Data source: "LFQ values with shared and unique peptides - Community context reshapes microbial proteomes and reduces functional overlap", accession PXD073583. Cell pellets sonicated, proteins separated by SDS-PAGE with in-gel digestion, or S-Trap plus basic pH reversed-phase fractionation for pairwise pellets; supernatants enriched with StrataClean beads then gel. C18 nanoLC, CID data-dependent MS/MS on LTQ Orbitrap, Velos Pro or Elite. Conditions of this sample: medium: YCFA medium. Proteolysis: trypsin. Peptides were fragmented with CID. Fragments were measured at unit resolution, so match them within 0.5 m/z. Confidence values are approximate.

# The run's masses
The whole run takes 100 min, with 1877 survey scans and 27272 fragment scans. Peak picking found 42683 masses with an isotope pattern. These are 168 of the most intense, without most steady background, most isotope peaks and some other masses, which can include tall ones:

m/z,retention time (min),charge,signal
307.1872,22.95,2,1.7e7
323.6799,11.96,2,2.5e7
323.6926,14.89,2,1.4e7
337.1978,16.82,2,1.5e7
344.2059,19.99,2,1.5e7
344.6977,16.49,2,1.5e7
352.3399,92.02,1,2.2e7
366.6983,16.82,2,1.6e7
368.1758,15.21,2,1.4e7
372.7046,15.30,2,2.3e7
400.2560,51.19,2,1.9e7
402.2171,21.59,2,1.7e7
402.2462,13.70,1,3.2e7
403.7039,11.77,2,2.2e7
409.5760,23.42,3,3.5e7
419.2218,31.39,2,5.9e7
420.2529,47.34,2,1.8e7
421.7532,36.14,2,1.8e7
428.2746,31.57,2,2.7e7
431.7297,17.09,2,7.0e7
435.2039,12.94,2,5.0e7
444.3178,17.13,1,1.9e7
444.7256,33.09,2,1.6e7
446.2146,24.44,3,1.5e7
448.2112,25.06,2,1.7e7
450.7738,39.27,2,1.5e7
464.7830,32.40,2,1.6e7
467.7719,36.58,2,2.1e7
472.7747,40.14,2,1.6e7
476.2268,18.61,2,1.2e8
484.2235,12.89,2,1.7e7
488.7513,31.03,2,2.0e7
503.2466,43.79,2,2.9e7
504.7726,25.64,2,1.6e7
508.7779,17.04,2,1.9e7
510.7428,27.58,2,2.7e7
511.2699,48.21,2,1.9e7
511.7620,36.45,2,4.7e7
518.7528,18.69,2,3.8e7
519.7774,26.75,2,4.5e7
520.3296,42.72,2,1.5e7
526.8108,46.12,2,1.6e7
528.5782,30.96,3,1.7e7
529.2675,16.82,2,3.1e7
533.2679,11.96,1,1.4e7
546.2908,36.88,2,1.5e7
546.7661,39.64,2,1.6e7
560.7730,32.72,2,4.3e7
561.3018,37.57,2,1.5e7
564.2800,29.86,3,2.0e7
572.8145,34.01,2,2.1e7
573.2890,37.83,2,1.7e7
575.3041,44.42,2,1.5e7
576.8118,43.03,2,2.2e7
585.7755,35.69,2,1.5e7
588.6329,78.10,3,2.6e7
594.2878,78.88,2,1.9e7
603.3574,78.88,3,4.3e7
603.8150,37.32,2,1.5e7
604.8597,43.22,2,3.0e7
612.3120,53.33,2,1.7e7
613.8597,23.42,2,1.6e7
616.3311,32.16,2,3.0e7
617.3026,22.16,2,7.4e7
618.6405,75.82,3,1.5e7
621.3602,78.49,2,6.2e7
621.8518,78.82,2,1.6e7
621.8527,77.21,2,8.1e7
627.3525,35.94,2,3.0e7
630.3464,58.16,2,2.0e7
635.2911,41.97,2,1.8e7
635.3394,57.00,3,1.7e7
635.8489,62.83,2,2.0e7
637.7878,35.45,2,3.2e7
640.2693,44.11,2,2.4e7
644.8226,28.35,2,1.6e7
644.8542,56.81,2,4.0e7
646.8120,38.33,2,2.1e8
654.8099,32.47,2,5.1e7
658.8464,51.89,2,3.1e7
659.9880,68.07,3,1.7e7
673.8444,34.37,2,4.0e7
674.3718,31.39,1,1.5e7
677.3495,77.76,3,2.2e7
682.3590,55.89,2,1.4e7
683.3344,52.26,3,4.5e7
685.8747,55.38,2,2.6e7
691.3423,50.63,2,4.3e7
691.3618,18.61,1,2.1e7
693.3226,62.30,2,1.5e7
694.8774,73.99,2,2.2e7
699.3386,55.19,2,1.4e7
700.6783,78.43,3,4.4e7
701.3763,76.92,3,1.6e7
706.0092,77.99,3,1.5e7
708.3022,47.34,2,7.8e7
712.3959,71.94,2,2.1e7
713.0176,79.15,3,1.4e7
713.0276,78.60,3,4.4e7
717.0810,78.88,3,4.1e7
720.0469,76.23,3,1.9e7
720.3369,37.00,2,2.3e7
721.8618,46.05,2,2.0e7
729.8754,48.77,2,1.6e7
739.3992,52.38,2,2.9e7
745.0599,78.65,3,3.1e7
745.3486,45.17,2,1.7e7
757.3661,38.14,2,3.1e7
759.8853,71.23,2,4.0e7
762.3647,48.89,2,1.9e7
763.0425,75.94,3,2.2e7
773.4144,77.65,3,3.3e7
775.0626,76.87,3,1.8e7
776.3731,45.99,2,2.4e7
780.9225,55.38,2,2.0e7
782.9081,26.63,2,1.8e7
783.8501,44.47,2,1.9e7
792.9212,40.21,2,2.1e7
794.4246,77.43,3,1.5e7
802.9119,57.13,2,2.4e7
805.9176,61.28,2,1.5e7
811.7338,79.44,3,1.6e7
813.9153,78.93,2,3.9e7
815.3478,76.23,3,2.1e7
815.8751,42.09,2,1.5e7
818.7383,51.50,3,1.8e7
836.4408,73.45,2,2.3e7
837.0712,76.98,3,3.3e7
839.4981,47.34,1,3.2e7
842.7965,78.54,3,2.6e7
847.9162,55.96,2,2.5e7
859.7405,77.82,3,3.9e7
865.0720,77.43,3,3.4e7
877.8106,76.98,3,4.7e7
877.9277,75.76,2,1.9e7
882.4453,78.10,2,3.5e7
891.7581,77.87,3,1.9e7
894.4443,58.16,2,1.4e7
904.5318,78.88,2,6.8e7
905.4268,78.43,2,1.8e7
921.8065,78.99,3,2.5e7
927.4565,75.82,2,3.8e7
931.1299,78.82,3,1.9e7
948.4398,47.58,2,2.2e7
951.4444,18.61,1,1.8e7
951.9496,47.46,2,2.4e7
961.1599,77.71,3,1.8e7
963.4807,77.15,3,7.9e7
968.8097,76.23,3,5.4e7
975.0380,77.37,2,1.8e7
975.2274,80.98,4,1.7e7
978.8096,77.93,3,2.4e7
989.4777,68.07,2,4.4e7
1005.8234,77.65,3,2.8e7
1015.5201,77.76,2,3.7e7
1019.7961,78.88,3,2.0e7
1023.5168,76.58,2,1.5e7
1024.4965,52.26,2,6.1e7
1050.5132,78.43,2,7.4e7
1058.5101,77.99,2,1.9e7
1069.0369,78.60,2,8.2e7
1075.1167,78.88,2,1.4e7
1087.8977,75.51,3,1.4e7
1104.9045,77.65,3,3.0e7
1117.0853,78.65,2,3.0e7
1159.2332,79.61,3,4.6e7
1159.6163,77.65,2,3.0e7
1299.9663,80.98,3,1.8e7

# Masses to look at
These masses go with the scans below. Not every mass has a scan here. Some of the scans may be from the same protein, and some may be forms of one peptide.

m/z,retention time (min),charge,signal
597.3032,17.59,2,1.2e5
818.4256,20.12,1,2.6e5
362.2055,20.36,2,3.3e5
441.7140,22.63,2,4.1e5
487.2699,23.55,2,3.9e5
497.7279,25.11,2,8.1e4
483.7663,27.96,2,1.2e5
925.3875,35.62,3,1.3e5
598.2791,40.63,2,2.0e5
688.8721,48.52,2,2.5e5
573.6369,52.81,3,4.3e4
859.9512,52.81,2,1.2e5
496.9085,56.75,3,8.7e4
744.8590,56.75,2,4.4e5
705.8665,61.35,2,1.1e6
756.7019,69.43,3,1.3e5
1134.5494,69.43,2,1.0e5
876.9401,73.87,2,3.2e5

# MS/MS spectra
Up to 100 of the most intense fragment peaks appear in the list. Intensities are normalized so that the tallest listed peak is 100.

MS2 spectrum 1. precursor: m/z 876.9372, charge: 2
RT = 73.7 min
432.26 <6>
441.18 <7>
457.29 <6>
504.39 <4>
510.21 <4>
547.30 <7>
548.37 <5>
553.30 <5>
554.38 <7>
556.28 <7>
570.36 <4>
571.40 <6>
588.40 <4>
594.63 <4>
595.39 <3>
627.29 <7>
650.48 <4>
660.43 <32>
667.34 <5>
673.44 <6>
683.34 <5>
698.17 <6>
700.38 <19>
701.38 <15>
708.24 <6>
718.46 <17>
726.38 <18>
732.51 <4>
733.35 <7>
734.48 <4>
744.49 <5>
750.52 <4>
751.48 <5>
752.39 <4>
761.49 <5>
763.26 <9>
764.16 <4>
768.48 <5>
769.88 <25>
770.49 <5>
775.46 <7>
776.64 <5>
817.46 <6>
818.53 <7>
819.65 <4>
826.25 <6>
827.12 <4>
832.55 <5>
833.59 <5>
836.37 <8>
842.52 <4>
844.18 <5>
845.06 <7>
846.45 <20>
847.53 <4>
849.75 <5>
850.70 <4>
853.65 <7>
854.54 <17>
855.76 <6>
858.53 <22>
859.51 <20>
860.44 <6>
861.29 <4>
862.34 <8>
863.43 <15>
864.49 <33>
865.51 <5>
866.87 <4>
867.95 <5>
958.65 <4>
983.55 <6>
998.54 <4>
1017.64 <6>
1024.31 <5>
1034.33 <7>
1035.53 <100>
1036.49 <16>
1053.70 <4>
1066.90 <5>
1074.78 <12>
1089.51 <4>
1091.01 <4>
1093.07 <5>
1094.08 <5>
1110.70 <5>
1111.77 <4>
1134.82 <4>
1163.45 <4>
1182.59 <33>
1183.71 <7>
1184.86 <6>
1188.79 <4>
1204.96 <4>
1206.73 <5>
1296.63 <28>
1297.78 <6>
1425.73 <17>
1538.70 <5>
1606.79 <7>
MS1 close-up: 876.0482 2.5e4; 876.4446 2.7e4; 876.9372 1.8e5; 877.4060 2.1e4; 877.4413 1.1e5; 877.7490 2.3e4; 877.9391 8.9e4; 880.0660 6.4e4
Candidate: TIIENFYPDLDDAVK, probability 99%
From: DNA topoisomerase 1 (topA, A0A1M5YUR8, Butyrivibrio fibrisolvens)
Fragment annotation: 432.26 -> y4 | 457.29 -> b4 | 547.30 -> y5 | 553.30 -> b5-H2O | 554.38 -> b5-NH3 | 571.40 -> b5 | 660.43 -> y6 | 700.38 -> b6-H2O | 718.46 -> b6 | 769.88 -> y13++ | 775.46 -> y7 | 854.54 -> y8-H2O | 863.43 -> b7-H2O | 864.49 -> b7-NH3 | 865.51 -> b7-NH3 iso1 | 1035.53 -> y9 | 1036.49 -> y9 iso1 | 1182.59 -> y10 | 1183.71 -> y10 iso1 | 1206.73 -> b10 | 1296.63 -> y11 | 1297.78 -> y11 iso1 | 1425.73 -> y12 | 1538.70 -> y13 | 1606.79 -> b14

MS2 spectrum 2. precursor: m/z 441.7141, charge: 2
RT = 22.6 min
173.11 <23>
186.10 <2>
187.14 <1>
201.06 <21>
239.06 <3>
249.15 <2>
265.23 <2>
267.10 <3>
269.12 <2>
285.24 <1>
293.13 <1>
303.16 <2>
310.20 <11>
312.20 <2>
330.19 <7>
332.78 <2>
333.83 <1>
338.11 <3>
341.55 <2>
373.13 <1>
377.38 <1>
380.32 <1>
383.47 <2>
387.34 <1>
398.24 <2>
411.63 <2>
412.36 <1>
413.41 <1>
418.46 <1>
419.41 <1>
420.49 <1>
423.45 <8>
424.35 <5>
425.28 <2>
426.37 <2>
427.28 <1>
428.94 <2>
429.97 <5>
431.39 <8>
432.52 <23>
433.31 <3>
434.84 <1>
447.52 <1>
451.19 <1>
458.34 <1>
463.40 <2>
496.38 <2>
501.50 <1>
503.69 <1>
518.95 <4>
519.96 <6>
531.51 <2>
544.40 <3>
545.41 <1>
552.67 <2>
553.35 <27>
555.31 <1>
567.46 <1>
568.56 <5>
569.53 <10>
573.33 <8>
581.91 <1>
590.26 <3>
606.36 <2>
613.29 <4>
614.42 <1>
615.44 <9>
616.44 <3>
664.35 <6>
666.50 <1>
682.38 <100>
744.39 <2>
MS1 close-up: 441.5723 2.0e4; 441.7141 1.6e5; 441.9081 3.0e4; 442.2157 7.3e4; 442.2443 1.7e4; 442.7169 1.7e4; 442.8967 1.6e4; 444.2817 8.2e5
Candidate: SLEGADYK, probability 99%
From: DNA topoisomerase 1 (topA, A0A1M5YUR8, Butyrivibrio fibrisolvens)
Fragment annotation: 173.11 -> a2 | 201.06 -> b2 | 310.20 -> y2 | 330.19 -> b3 | 398.24 -> y7++ | 425.28 -> y3 | 432.52 -> precursor-H2O++ | 553.35 -> y5 | 573.33 -> b6 | 664.35 -> y6-H2O | 682.38 -> y6

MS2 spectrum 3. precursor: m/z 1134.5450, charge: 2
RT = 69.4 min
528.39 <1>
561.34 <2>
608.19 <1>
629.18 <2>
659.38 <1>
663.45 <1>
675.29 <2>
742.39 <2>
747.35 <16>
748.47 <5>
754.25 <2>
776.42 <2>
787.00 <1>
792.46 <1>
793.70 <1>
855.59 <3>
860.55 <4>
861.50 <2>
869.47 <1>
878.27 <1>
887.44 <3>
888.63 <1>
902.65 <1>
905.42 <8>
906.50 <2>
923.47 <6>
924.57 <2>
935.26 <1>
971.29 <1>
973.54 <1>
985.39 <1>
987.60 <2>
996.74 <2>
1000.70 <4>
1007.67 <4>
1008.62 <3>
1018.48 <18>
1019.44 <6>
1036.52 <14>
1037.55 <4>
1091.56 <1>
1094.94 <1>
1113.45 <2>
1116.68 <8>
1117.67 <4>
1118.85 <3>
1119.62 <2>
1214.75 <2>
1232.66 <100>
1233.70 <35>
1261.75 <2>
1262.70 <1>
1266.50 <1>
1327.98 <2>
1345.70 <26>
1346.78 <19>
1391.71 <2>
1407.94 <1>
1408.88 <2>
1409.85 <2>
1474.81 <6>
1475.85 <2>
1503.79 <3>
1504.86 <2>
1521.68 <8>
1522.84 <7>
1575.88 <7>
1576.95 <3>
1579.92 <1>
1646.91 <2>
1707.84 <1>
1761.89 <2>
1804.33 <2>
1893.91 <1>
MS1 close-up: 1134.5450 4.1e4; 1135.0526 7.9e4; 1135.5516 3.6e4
Candidate: IYTEDATELPQFIGEDAEVK, probability 99%
From: Glucose-1-phosphate adenylyltransferase (glgC, A0A1M5PQL8, Butyrivibrio fibrisolvens)
Fragment annotation: 561.34 -> y5 | 747.35 -> y7 | 748.47 -> y7 iso1 | 860.55 -> y8 | 861.50 -> y8 iso1 | 905.42 -> b8-H2O | 906.50 -> b8-H2O iso1 | 923.47 -> b8 | 924.57 -> b8 iso1 | 1007.67 -> y9 | 1018.48 -> b9-H2O | 1019.44 -> b9-H2O iso1 | 1036.52 -> b9 | 1037.55 -> b9 iso1 | 1232.66 -> y11 | 1233.70 -> y11 iso1 | 1261.75 -> b11 | 1262.70 -> b11 iso1 | 1345.70 -> y12 | 1346.78 -> y12 iso1 | 1408.88 -> b12 | 1409.85 -> b12 iso1 | 1474.81 -> y13 | 1475.85 -> y13 iso1 | 1503.79 -> b13-H2O | 1521.68 -> b13 | 1522.84 -> b13 iso1 | 1575.88 -> y14 | 1576.95 -> y14 iso1 | 1707.84 -> b15 | 1893.91 -> b17

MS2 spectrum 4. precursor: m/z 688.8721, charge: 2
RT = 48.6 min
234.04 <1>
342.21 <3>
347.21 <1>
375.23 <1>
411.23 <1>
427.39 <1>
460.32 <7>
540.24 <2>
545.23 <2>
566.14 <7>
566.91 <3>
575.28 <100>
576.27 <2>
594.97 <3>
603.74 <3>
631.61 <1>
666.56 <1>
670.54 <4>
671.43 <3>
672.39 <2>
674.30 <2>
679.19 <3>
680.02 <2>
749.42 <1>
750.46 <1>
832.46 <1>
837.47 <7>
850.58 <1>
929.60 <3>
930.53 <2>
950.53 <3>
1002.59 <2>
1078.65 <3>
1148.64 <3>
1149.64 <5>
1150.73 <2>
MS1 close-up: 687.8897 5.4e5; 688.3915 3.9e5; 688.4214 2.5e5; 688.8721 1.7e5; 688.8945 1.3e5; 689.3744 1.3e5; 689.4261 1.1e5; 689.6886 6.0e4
Candidate: VAQQLYEGIDIK, probability 90%
From: DNA topoisomerase 1 (topA, A0A1M5YUR8, Butyrivibrio fibrisolvens)
Fragment annotation: 375.23 -> y3 | 540.24 -> b5 | 545.23 -> y5 | 594.97 -> y10-H2O++ | 603.74 -> y10++ | 674.30 -> y6 | 832.46 -> b7 | 837.47 -> y7 | 950.53 -> y8 | 1002.59 -> b9 | 1078.65 -> y9

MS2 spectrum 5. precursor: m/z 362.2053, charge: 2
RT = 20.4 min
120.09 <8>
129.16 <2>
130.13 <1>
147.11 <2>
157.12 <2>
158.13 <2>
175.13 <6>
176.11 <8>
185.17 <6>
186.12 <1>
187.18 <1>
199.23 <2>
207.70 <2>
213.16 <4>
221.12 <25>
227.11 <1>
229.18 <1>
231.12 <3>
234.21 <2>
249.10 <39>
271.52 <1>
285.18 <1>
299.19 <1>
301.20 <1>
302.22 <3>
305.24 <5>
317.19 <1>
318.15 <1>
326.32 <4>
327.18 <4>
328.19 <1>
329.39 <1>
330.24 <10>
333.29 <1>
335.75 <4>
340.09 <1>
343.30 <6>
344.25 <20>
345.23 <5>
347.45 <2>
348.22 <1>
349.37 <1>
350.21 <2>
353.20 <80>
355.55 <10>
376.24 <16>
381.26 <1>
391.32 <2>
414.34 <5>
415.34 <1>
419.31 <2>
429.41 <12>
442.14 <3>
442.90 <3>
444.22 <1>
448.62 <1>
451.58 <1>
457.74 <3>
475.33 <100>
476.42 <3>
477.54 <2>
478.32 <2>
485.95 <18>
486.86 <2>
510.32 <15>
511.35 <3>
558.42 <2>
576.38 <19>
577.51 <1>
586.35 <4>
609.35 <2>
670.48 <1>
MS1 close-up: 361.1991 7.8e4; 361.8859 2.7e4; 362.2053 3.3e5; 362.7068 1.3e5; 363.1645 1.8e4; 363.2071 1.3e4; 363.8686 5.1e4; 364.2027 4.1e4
Candidate: FTVAASK, probability 95%
From: DNA topoisomerase 1 (topA, A0A1M5YUR8, Butyrivibrio fibrisolvens)
Fragment annotation: 147.11 -> y1 | 221.12 -> a2 | 231.12 -> b2-H2O | 234.21 -> y2 | 249.10 -> b2 | 305.24 -> y3 | 330.24 -> b3-H2O | 353.20 -> precursor-H2O++ | 376.24 -> y4 | 419.31 -> b4 | 475.33 -> y5 | 476.42 -> y5 iso1 | 576.38 -> y6 | 577.51 -> y6 iso1

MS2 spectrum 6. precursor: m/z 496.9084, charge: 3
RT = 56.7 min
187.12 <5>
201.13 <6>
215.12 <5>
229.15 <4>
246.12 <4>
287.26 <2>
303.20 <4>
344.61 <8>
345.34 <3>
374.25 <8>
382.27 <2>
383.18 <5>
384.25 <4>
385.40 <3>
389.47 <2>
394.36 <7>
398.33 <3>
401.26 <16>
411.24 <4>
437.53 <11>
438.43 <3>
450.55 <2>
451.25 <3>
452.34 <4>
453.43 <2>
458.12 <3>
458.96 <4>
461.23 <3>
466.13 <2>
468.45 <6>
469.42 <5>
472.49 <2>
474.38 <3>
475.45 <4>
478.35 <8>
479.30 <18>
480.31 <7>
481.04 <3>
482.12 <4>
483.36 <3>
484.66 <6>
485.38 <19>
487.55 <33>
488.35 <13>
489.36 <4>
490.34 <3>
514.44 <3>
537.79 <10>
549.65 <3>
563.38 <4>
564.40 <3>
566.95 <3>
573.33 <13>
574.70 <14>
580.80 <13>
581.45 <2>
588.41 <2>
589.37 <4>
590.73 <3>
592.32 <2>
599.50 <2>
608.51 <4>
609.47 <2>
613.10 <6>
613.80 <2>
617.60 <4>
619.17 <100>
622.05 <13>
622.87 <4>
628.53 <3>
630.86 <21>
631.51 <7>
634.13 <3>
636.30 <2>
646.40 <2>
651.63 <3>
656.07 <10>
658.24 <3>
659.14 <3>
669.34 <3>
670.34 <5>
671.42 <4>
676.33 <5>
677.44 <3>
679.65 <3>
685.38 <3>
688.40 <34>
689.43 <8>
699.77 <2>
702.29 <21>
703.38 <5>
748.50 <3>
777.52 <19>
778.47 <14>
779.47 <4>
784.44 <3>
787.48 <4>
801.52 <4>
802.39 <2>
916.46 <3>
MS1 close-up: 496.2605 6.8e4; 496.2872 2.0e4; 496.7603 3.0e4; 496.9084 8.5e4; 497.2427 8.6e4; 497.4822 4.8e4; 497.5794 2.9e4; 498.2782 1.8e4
Candidate: DIDMNLVDAQQAR, probability 99%
From: DNA topoisomerase 1 (topA, A0A1M5YUR8, Butyrivibrio fibrisolvens)
Fragment annotation: 201.13 -> a2 | 246.12 -> y2 | 374.25 -> y3 | 401.26 -> b7++ | 485.38 -> b9-H2O++ | 573.33 -> y5 | 622.05 -> y11-H2O++ or b11++ | 630.86 -> y11++ | 688.40 -> y6 | 689.43 -> y6 iso1 | 702.29 -> b6 | 703.38 -> b6 iso1 | 787.48 -> y7 | 916.46 -> b8

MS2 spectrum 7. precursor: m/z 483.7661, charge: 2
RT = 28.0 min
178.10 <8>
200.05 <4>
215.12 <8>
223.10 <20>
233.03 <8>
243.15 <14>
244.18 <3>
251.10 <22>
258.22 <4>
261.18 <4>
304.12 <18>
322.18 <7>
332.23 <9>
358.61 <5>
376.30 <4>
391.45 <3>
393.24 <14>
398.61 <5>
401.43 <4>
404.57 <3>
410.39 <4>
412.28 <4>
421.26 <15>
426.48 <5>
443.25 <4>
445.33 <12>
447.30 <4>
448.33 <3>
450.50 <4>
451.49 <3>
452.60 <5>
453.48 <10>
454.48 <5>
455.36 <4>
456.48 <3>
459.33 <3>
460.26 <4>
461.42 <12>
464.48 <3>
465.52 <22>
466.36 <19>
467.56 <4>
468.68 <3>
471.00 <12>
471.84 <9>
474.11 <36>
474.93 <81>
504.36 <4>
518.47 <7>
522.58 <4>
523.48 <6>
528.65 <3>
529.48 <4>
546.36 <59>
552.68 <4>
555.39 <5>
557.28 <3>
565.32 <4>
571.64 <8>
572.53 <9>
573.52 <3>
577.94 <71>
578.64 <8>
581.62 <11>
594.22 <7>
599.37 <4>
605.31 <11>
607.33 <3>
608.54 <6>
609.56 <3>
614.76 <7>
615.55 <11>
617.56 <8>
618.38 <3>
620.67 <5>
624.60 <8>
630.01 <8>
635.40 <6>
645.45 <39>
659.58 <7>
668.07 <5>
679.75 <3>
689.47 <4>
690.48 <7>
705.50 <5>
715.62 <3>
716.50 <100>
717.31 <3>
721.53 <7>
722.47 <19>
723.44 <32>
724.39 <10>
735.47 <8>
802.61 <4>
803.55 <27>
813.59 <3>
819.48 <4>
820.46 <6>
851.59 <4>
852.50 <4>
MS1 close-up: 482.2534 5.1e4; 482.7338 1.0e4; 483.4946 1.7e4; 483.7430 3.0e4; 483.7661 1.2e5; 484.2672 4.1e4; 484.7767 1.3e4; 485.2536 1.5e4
Candidate: YSAVTLGQK, probability 99%
From: Ribonuclease G (SAMN02745229_02265, A0A1M5ZH64, Butyrivibrio fibrisolvens)
Fragment annotation: 223.10 -> a2 or y4++ | 251.10 -> b2 | 258.22 -> y2-NH3 | 304.12 -> b3-H2O | 322.18 -> b3 | 332.23 -> y3 | 393.24 -> a4 or y8-H2O++ | 421.26 -> b4 | 445.33 -> y4 | 474.93 -> precursor-H2O++ | 504.36 -> b5-H2O | 546.36 -> y5 | 635.40 -> b6 | 645.45 -> y6 | 716.50 -> y7 | 717.31 -> y7 iso1 | 803.55 -> y8 | 820.46 -> b8

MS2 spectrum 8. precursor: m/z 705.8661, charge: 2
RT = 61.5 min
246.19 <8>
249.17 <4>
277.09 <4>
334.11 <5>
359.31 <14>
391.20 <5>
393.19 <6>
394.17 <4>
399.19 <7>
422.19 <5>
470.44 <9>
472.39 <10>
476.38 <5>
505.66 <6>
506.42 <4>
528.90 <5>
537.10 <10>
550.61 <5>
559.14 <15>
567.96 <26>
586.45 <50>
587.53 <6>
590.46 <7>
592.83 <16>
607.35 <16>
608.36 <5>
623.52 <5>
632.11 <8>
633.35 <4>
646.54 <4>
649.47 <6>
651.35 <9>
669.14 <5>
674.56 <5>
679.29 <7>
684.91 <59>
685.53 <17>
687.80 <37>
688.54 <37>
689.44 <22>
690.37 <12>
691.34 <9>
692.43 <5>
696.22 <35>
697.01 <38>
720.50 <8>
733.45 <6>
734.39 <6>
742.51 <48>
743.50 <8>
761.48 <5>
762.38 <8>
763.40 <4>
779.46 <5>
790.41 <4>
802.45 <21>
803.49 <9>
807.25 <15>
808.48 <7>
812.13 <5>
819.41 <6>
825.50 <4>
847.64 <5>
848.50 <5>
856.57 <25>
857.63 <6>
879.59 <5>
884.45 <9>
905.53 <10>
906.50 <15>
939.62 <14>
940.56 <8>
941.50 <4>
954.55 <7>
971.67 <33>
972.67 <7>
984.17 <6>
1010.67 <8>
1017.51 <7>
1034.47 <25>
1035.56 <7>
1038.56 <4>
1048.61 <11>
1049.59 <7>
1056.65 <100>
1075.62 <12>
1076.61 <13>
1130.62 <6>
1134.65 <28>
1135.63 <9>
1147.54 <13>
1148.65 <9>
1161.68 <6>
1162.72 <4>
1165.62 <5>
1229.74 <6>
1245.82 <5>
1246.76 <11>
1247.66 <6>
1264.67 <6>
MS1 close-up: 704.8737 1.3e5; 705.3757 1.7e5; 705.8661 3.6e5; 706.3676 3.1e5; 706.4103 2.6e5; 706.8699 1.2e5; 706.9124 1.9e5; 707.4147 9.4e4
Candidate: no reliable match

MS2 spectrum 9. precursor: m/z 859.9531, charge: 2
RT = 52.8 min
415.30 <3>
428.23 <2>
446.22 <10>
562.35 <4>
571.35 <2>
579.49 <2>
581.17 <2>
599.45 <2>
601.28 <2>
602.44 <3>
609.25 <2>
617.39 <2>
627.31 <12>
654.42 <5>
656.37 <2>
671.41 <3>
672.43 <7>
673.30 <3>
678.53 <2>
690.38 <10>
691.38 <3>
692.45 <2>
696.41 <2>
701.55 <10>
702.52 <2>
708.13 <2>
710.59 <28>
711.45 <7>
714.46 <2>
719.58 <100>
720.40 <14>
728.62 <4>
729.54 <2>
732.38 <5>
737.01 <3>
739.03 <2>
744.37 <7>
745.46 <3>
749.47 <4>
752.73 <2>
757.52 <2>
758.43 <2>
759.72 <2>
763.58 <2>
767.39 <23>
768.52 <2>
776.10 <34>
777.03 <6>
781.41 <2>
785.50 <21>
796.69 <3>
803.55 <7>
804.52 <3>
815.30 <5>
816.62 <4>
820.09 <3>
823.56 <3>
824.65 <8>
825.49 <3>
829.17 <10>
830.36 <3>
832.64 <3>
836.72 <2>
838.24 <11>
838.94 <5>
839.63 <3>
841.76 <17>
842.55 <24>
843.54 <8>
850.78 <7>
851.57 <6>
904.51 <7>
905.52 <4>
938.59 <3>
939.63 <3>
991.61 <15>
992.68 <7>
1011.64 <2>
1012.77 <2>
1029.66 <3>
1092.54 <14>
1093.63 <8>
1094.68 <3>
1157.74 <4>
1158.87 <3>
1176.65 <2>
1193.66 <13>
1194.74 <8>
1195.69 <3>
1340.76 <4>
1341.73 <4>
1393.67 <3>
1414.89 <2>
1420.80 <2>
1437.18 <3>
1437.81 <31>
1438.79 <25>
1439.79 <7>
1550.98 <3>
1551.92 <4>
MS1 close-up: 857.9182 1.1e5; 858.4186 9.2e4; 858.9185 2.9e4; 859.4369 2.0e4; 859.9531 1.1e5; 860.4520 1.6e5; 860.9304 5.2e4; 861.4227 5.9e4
Candidate: APLPFTTSTLQQEASK, probability 99%
From: DNA topoisomerase 1 (topA, A0A1M5YUR8, Butyrivibrio fibrisolvens)
Fragment annotation: 562.35 -> y5 | 627.31 -> b6 | 672.43 -> y6-H2O | 690.38 -> y6 | 691.38 -> y6 iso1 | 710.59 -> b7-H2O or y13-H2O++ | 719.58 -> y13++ | 728.62 -> b7 | 729.54 -> b7 iso1 | 776.10 -> y14++ | 785.50 -> y7-H2O | 803.55 -> y7 | 804.52 -> y7 iso1 | 824.65 -> y15++ | 904.51 -> y8 | 905.52 -> y8 iso1 | 991.61 -> y9 | 992.68 -> y9 iso1 | 1011.64 -> b10-H2O | 1029.66 -> b10 | 1092.54 -> y10 | 1093.63 -> y10 iso1 | 1157.74 -> b11 | 1158.87 -> b11 iso1 | 1193.66 -> y11 | 1194.74 -> y11 iso1 | 1340.76 -> y12 | 1341.73 -> y12 iso1 | 1414.89 -> b13 | 1437.81 -> y13 | 1438.79 -> y13 iso1 | 1550.98 -> y14

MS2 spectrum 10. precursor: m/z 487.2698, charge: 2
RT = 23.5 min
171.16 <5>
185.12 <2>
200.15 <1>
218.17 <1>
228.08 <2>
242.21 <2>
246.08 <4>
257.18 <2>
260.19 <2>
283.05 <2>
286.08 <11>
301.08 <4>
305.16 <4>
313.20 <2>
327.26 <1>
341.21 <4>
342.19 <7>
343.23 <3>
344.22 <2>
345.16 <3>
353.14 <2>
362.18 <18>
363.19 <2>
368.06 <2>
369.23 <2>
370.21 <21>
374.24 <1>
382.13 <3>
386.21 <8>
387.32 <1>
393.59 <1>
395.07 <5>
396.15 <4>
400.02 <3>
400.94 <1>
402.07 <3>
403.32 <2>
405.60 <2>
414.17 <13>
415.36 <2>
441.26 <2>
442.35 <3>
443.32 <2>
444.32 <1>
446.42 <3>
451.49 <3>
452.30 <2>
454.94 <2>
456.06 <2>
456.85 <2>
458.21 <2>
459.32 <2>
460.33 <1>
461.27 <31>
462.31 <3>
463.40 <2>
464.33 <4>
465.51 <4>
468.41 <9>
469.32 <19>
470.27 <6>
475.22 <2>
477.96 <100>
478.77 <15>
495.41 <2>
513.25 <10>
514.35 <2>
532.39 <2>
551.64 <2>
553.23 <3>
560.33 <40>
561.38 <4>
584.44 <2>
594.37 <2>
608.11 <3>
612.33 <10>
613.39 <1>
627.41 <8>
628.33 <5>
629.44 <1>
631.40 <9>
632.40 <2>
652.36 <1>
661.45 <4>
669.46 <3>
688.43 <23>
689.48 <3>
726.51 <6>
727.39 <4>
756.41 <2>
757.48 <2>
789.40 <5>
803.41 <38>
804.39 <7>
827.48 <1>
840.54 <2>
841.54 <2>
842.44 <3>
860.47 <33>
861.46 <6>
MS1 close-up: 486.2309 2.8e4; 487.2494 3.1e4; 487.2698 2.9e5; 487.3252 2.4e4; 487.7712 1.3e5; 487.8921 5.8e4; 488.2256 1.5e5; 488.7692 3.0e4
Candidate: IGDGAVVGSAK, probability 99%
From: Glucose-1-phosphate adenylyltransferase (glgC, A0A1M5PQL8, Butyrivibrio fibrisolvens)
Fragment annotation: 171.16 -> b2 | 286.08 -> b3 | 305.16 -> y3 | 362.18 -> y4 | 363.19 -> y4 iso1 | 386.21 -> a5 | 414.17 -> b5 | 415.36 -> b5 iso1 | 461.27 -> y5 | 462.31 -> y5 iso1 | 477.96 -> precursor-H2O++ | 513.25 -> b6 | 514.35 -> b6 iso1 | 560.33 -> y6 | 561.38 -> y6 iso1 | 594.37 -> b7-H2O | 612.33 -> b7 | 631.40 -> y7 | 632.40 -> y7 iso1 | 669.46 -> b8 | 688.43 -> y8 | 689.48 -> y8 iso1 | 803.41 -> y9 | 804.39 -> y9 iso1 | 842.44 -> y10-H2O | 860.47 -> y10 | 861.46 -> y10 iso1

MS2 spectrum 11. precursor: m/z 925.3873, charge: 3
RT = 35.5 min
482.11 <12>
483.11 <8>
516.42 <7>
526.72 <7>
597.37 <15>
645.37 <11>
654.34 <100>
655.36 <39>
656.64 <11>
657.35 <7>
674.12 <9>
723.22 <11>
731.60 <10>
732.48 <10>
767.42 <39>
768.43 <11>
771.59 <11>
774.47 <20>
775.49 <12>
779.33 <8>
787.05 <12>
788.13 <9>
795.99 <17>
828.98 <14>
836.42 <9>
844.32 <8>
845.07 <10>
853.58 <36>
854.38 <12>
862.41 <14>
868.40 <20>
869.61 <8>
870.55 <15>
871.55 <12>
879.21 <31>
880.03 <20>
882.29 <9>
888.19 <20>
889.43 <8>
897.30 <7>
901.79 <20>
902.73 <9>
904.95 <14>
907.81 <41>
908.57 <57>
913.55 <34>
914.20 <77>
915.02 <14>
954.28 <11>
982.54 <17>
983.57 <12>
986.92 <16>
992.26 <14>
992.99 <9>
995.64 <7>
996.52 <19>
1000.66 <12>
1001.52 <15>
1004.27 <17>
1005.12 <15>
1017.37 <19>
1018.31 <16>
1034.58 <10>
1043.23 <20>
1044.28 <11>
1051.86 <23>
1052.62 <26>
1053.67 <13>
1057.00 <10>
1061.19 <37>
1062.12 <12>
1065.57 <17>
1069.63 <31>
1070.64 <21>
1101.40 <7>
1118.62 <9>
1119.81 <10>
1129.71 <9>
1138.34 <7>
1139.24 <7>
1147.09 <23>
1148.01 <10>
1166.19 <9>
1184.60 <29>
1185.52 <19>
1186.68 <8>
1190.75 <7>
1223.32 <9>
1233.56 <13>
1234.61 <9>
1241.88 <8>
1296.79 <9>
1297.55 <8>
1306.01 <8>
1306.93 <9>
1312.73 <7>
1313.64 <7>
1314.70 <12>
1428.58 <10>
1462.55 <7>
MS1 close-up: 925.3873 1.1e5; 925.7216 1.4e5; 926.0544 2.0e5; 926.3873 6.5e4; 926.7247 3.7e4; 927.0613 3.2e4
Candidate: SNDKAEENETDNDQDSNTLGDSTFK, probability 99%
From: Ribonuclease G (SAMN02745229_02265, A0A1M5ZH64, Butyrivibrio fibrisolvens)
Fragment annotation: 482.11 -> y4 | 516.42 -> b5 | 597.37 -> y5 | 645.37 -> b6 | 654.34 -> y6 | 655.36 -> y6 iso1 | 767.42 -> y7 | 768.43 -> y7 iso1 | 771.59 -> y14++ | 774.47 -> b7 | 775.49 -> b7 iso1 | 795.99 -> b14++ | 828.98 -> y15++ | 853.58 -> b15++ | 868.40 -> y8 | 879.21 -> y16++ | 897.30 -> b16++ | 982.54 -> y9 | 983.57 -> y9 iso1 | 995.64 -> b18-H2O++ | 1017.37 -> b9 | 1061.19 -> b19++ | 1065.57 -> y19++ | 1069.63 -> y10 | 1070.64 -> y10 iso1 | 1101.40 -> b10-NH3 | 1118.62 -> b10 | 1147.09 -> b21++ | 1184.60 -> y11 | 1185.52 -> y11 iso1 | 1190.75 -> b22++ | 1233.56 -> b11 | 1234.61 -> b11 iso1 | 1312.73 -> y12 | 1314.70 -> b24++ | 1462.55 -> b13

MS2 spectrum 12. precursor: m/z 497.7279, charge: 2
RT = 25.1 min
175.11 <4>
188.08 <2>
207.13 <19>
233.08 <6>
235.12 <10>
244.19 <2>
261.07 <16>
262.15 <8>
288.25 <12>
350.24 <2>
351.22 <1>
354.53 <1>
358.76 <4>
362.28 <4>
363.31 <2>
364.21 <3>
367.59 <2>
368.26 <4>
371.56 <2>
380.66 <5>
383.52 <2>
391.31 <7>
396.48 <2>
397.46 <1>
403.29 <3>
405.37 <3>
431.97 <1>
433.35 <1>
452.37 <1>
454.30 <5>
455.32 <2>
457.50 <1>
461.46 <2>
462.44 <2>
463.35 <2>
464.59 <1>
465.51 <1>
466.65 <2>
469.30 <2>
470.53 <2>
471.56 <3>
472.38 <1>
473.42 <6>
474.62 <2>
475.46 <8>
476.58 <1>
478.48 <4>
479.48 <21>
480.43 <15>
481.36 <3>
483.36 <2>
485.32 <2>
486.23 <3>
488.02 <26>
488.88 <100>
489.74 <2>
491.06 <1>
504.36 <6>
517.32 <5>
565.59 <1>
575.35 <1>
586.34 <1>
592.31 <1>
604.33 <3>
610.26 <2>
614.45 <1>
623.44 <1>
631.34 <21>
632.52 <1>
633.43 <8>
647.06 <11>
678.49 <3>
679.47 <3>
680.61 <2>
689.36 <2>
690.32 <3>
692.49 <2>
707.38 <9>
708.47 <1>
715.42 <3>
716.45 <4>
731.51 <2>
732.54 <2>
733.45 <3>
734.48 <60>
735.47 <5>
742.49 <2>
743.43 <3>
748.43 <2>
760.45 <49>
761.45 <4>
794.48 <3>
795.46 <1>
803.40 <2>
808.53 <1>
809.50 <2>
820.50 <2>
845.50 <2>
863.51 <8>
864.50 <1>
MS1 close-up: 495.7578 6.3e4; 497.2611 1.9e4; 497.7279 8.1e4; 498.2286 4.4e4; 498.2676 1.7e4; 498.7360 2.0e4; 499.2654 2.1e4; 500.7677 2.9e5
Candidate: METELESR, probability 99%
From: Histidine kinase-, DNA gyrase B-, and HSP90-like ATPase (SAMN02745229_03691, A0A1M6EA09, Butyrivibrio fibrisolvens)
Fragment annotation: 175.11 -> y1 | 261.07 -> b2 | 362.28 -> b3 | 391.31 -> y3 | 488.88 -> precursor-H2O++ | 504.36 -> y4 | 604.33 -> b5 | 633.43 -> y5 | 715.42 -> b6-H2O | 716.45 -> y6-H2O | 733.45 -> b6 | 734.48 -> y6 | 735.47 -> y6 iso1 | 845.50 -> y7-H2O | 863.51 -> y7 | 864.50 -> y7 iso1

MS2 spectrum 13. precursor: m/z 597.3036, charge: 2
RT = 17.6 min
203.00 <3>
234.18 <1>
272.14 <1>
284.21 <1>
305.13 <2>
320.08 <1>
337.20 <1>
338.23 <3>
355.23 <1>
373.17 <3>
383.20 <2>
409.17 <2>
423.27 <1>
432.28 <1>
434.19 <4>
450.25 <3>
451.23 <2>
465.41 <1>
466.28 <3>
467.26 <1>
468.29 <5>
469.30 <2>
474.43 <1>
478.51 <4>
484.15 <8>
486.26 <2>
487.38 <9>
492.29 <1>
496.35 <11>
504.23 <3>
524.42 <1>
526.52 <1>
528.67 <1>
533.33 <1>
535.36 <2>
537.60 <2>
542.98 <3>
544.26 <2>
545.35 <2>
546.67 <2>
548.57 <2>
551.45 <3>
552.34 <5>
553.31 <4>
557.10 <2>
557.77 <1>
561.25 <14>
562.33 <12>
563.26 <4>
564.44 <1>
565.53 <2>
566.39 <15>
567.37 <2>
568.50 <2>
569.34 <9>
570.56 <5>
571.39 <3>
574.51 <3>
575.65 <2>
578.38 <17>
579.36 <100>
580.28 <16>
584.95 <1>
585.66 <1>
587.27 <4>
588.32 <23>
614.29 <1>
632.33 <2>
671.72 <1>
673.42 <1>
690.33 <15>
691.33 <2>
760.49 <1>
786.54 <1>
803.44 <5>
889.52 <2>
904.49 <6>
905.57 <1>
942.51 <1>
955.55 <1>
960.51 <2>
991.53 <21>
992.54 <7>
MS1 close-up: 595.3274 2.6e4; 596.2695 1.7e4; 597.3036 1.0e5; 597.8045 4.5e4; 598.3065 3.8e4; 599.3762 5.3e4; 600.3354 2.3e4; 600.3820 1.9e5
Against scan 9, this peptide measures about 525.30 Da lighter. Shared peaks include that scan's y5, y6, y7, y8 and y9. Shifted by that mass: that scan's b7 to 203.00 (b2 here), b10 to 504.23 (b5 here).
Candidate: TTSTLQQEASK, probability 99%
From: DNA topoisomerase 1 (topA, A0A1M5YUR8, Butyrivibrio fibrisolvens)
Fragment annotation: 203.00 -> b2 | 305.13 -> y3 | 373.17 -> b4-H2O | 434.19 -> y4 | 486.26 -> b5-H2O | 487.38 -> y9-H2O++ | 496.35 -> y9++ | 504.23 -> b5 | 562.33 -> y5 | 563.26 -> y5 iso1 | 588.32 -> precursor-H2O++ | 690.33 -> y6 | 691.33 -> y6 iso1 | 803.44 -> y7 | 904.49 -> y8 | 905.57 -> y8 iso1 | 991.53 -> y9 | 992.54 -> y9 iso1

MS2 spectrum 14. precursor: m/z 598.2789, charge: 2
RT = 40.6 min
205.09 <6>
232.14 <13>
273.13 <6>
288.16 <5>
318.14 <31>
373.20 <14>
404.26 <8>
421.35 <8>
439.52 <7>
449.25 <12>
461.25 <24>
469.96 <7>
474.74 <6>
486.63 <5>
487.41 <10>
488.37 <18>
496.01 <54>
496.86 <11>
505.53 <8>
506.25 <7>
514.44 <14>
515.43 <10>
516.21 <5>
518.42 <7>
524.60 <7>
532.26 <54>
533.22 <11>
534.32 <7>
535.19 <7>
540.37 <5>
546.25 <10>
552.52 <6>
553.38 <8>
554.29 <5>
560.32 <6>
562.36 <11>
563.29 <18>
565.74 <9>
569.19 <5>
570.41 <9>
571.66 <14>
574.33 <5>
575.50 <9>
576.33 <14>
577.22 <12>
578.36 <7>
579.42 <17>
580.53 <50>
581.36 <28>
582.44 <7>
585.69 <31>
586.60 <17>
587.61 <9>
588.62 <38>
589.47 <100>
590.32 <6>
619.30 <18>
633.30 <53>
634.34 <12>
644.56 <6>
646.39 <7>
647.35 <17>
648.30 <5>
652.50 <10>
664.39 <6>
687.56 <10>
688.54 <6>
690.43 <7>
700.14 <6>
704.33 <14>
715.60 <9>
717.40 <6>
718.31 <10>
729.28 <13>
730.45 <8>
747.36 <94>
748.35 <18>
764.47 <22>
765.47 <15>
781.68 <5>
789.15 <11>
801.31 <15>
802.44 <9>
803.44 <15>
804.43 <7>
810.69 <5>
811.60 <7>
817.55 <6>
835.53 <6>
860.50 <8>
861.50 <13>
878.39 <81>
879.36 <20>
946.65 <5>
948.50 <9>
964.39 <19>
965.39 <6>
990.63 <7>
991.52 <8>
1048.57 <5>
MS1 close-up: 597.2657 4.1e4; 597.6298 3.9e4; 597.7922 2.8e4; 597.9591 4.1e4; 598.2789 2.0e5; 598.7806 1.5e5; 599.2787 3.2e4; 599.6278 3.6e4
Candidate: FGIMNTANDGR, probability 99%
From: Glucose-1-phosphate adenylyltransferase (glgC, A0A1M5PQL8, Butyrivibrio fibrisolvens)
Fragment annotation: 205.09 -> b2 | 232.14 -> y2 | 318.14 -> b3 | 449.25 -> b4 | 461.25 -> y4 | 532.26 -> y5 | 533.22 -> y5 iso1 | 546.25 -> b5-NH3 | 563.29 -> b5 | 589.47 -> precursor-H2O++ | 633.30 -> y6 | 634.34 -> y6 iso1 | 646.39 -> b6-H2O | 647.35 -> b6-NH3 | 648.30 -> b6-NH3 iso1 | 664.39 -> b6 | 717.40 -> b7-H2O | 718.31 -> b7-NH3 | 747.36 -> y7 | 748.35 -> y7 iso1 | 878.39 -> y8 | 879.36 -> y8 iso1 | 964.39 -> b9 | 965.39 -> b9 iso1 | 991.52 -> y9 | 1048.57 -> y10

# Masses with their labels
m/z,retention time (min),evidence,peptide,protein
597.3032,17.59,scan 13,TTSTLQQEASK,topA
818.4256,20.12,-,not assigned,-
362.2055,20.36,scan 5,FTVAASK,topA
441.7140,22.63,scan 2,SLEGADYK,topA
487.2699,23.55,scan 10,IGDGAVVGSAK,glgC
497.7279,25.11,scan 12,METELESR,"Histidine kinase-, DNA gyrase B-, and HSP90-like ATPase (A0A1M6EA09)"
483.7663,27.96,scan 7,YSAVTLGQK,Ribonuclease G (A0A1M5ZH64)
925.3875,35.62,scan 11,SNDKAEENETDNDQDSNTLGDSTFK,Ribonuclease G (A0A1M5ZH64)
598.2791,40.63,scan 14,FGIMNTANDGR,glgC
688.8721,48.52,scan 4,VAQQLYEGIDIK,topA
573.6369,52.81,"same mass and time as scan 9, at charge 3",APLPFTTSTLQQEASK,topA
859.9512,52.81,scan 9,APLPFTTSTLQQEASK,topA
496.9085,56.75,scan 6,DIDMNLVDAQQAR,topA
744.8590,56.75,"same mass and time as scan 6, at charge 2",DIDMNLVDAQQAR,topA
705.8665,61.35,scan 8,not assigned,-
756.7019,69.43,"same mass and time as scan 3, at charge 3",IYTEDATELPQFIGEDAEVK,glgC
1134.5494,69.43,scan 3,IYTEDATELPQFIGEDAEVK,glgC
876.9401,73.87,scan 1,TIIENFYPDLDDAVK,topA

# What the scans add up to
- Scans 1, 2, 4, 5, 6, 9 and 13: 7 peptides of DNA topoisomerase 1 (topA, A0A1M5YUR8, Butyrivibrio fibrisolvens). These scans cover residues 130-142, 235-242, 255-270, 282-293, 407-413 and 548-562 of its 695 residues.
- Scans 3, 10 and 14: 3 peptides of Glucose-1-phosphate adenylyltransferase (glgC, A0A1M5PQL8, Butyrivibrio fibrisolvens). These scans cover residues 165-175, 276-295 and 354-364 of its 383 residues.
- Scans 7 and 11: 2 peptides of Ribonuclease G (SAMN02745229_02265, A0A1M5ZH64, Butyrivibrio fibrisolvens). These scans cover residues 152-160 and 278-302 of its 467 residues.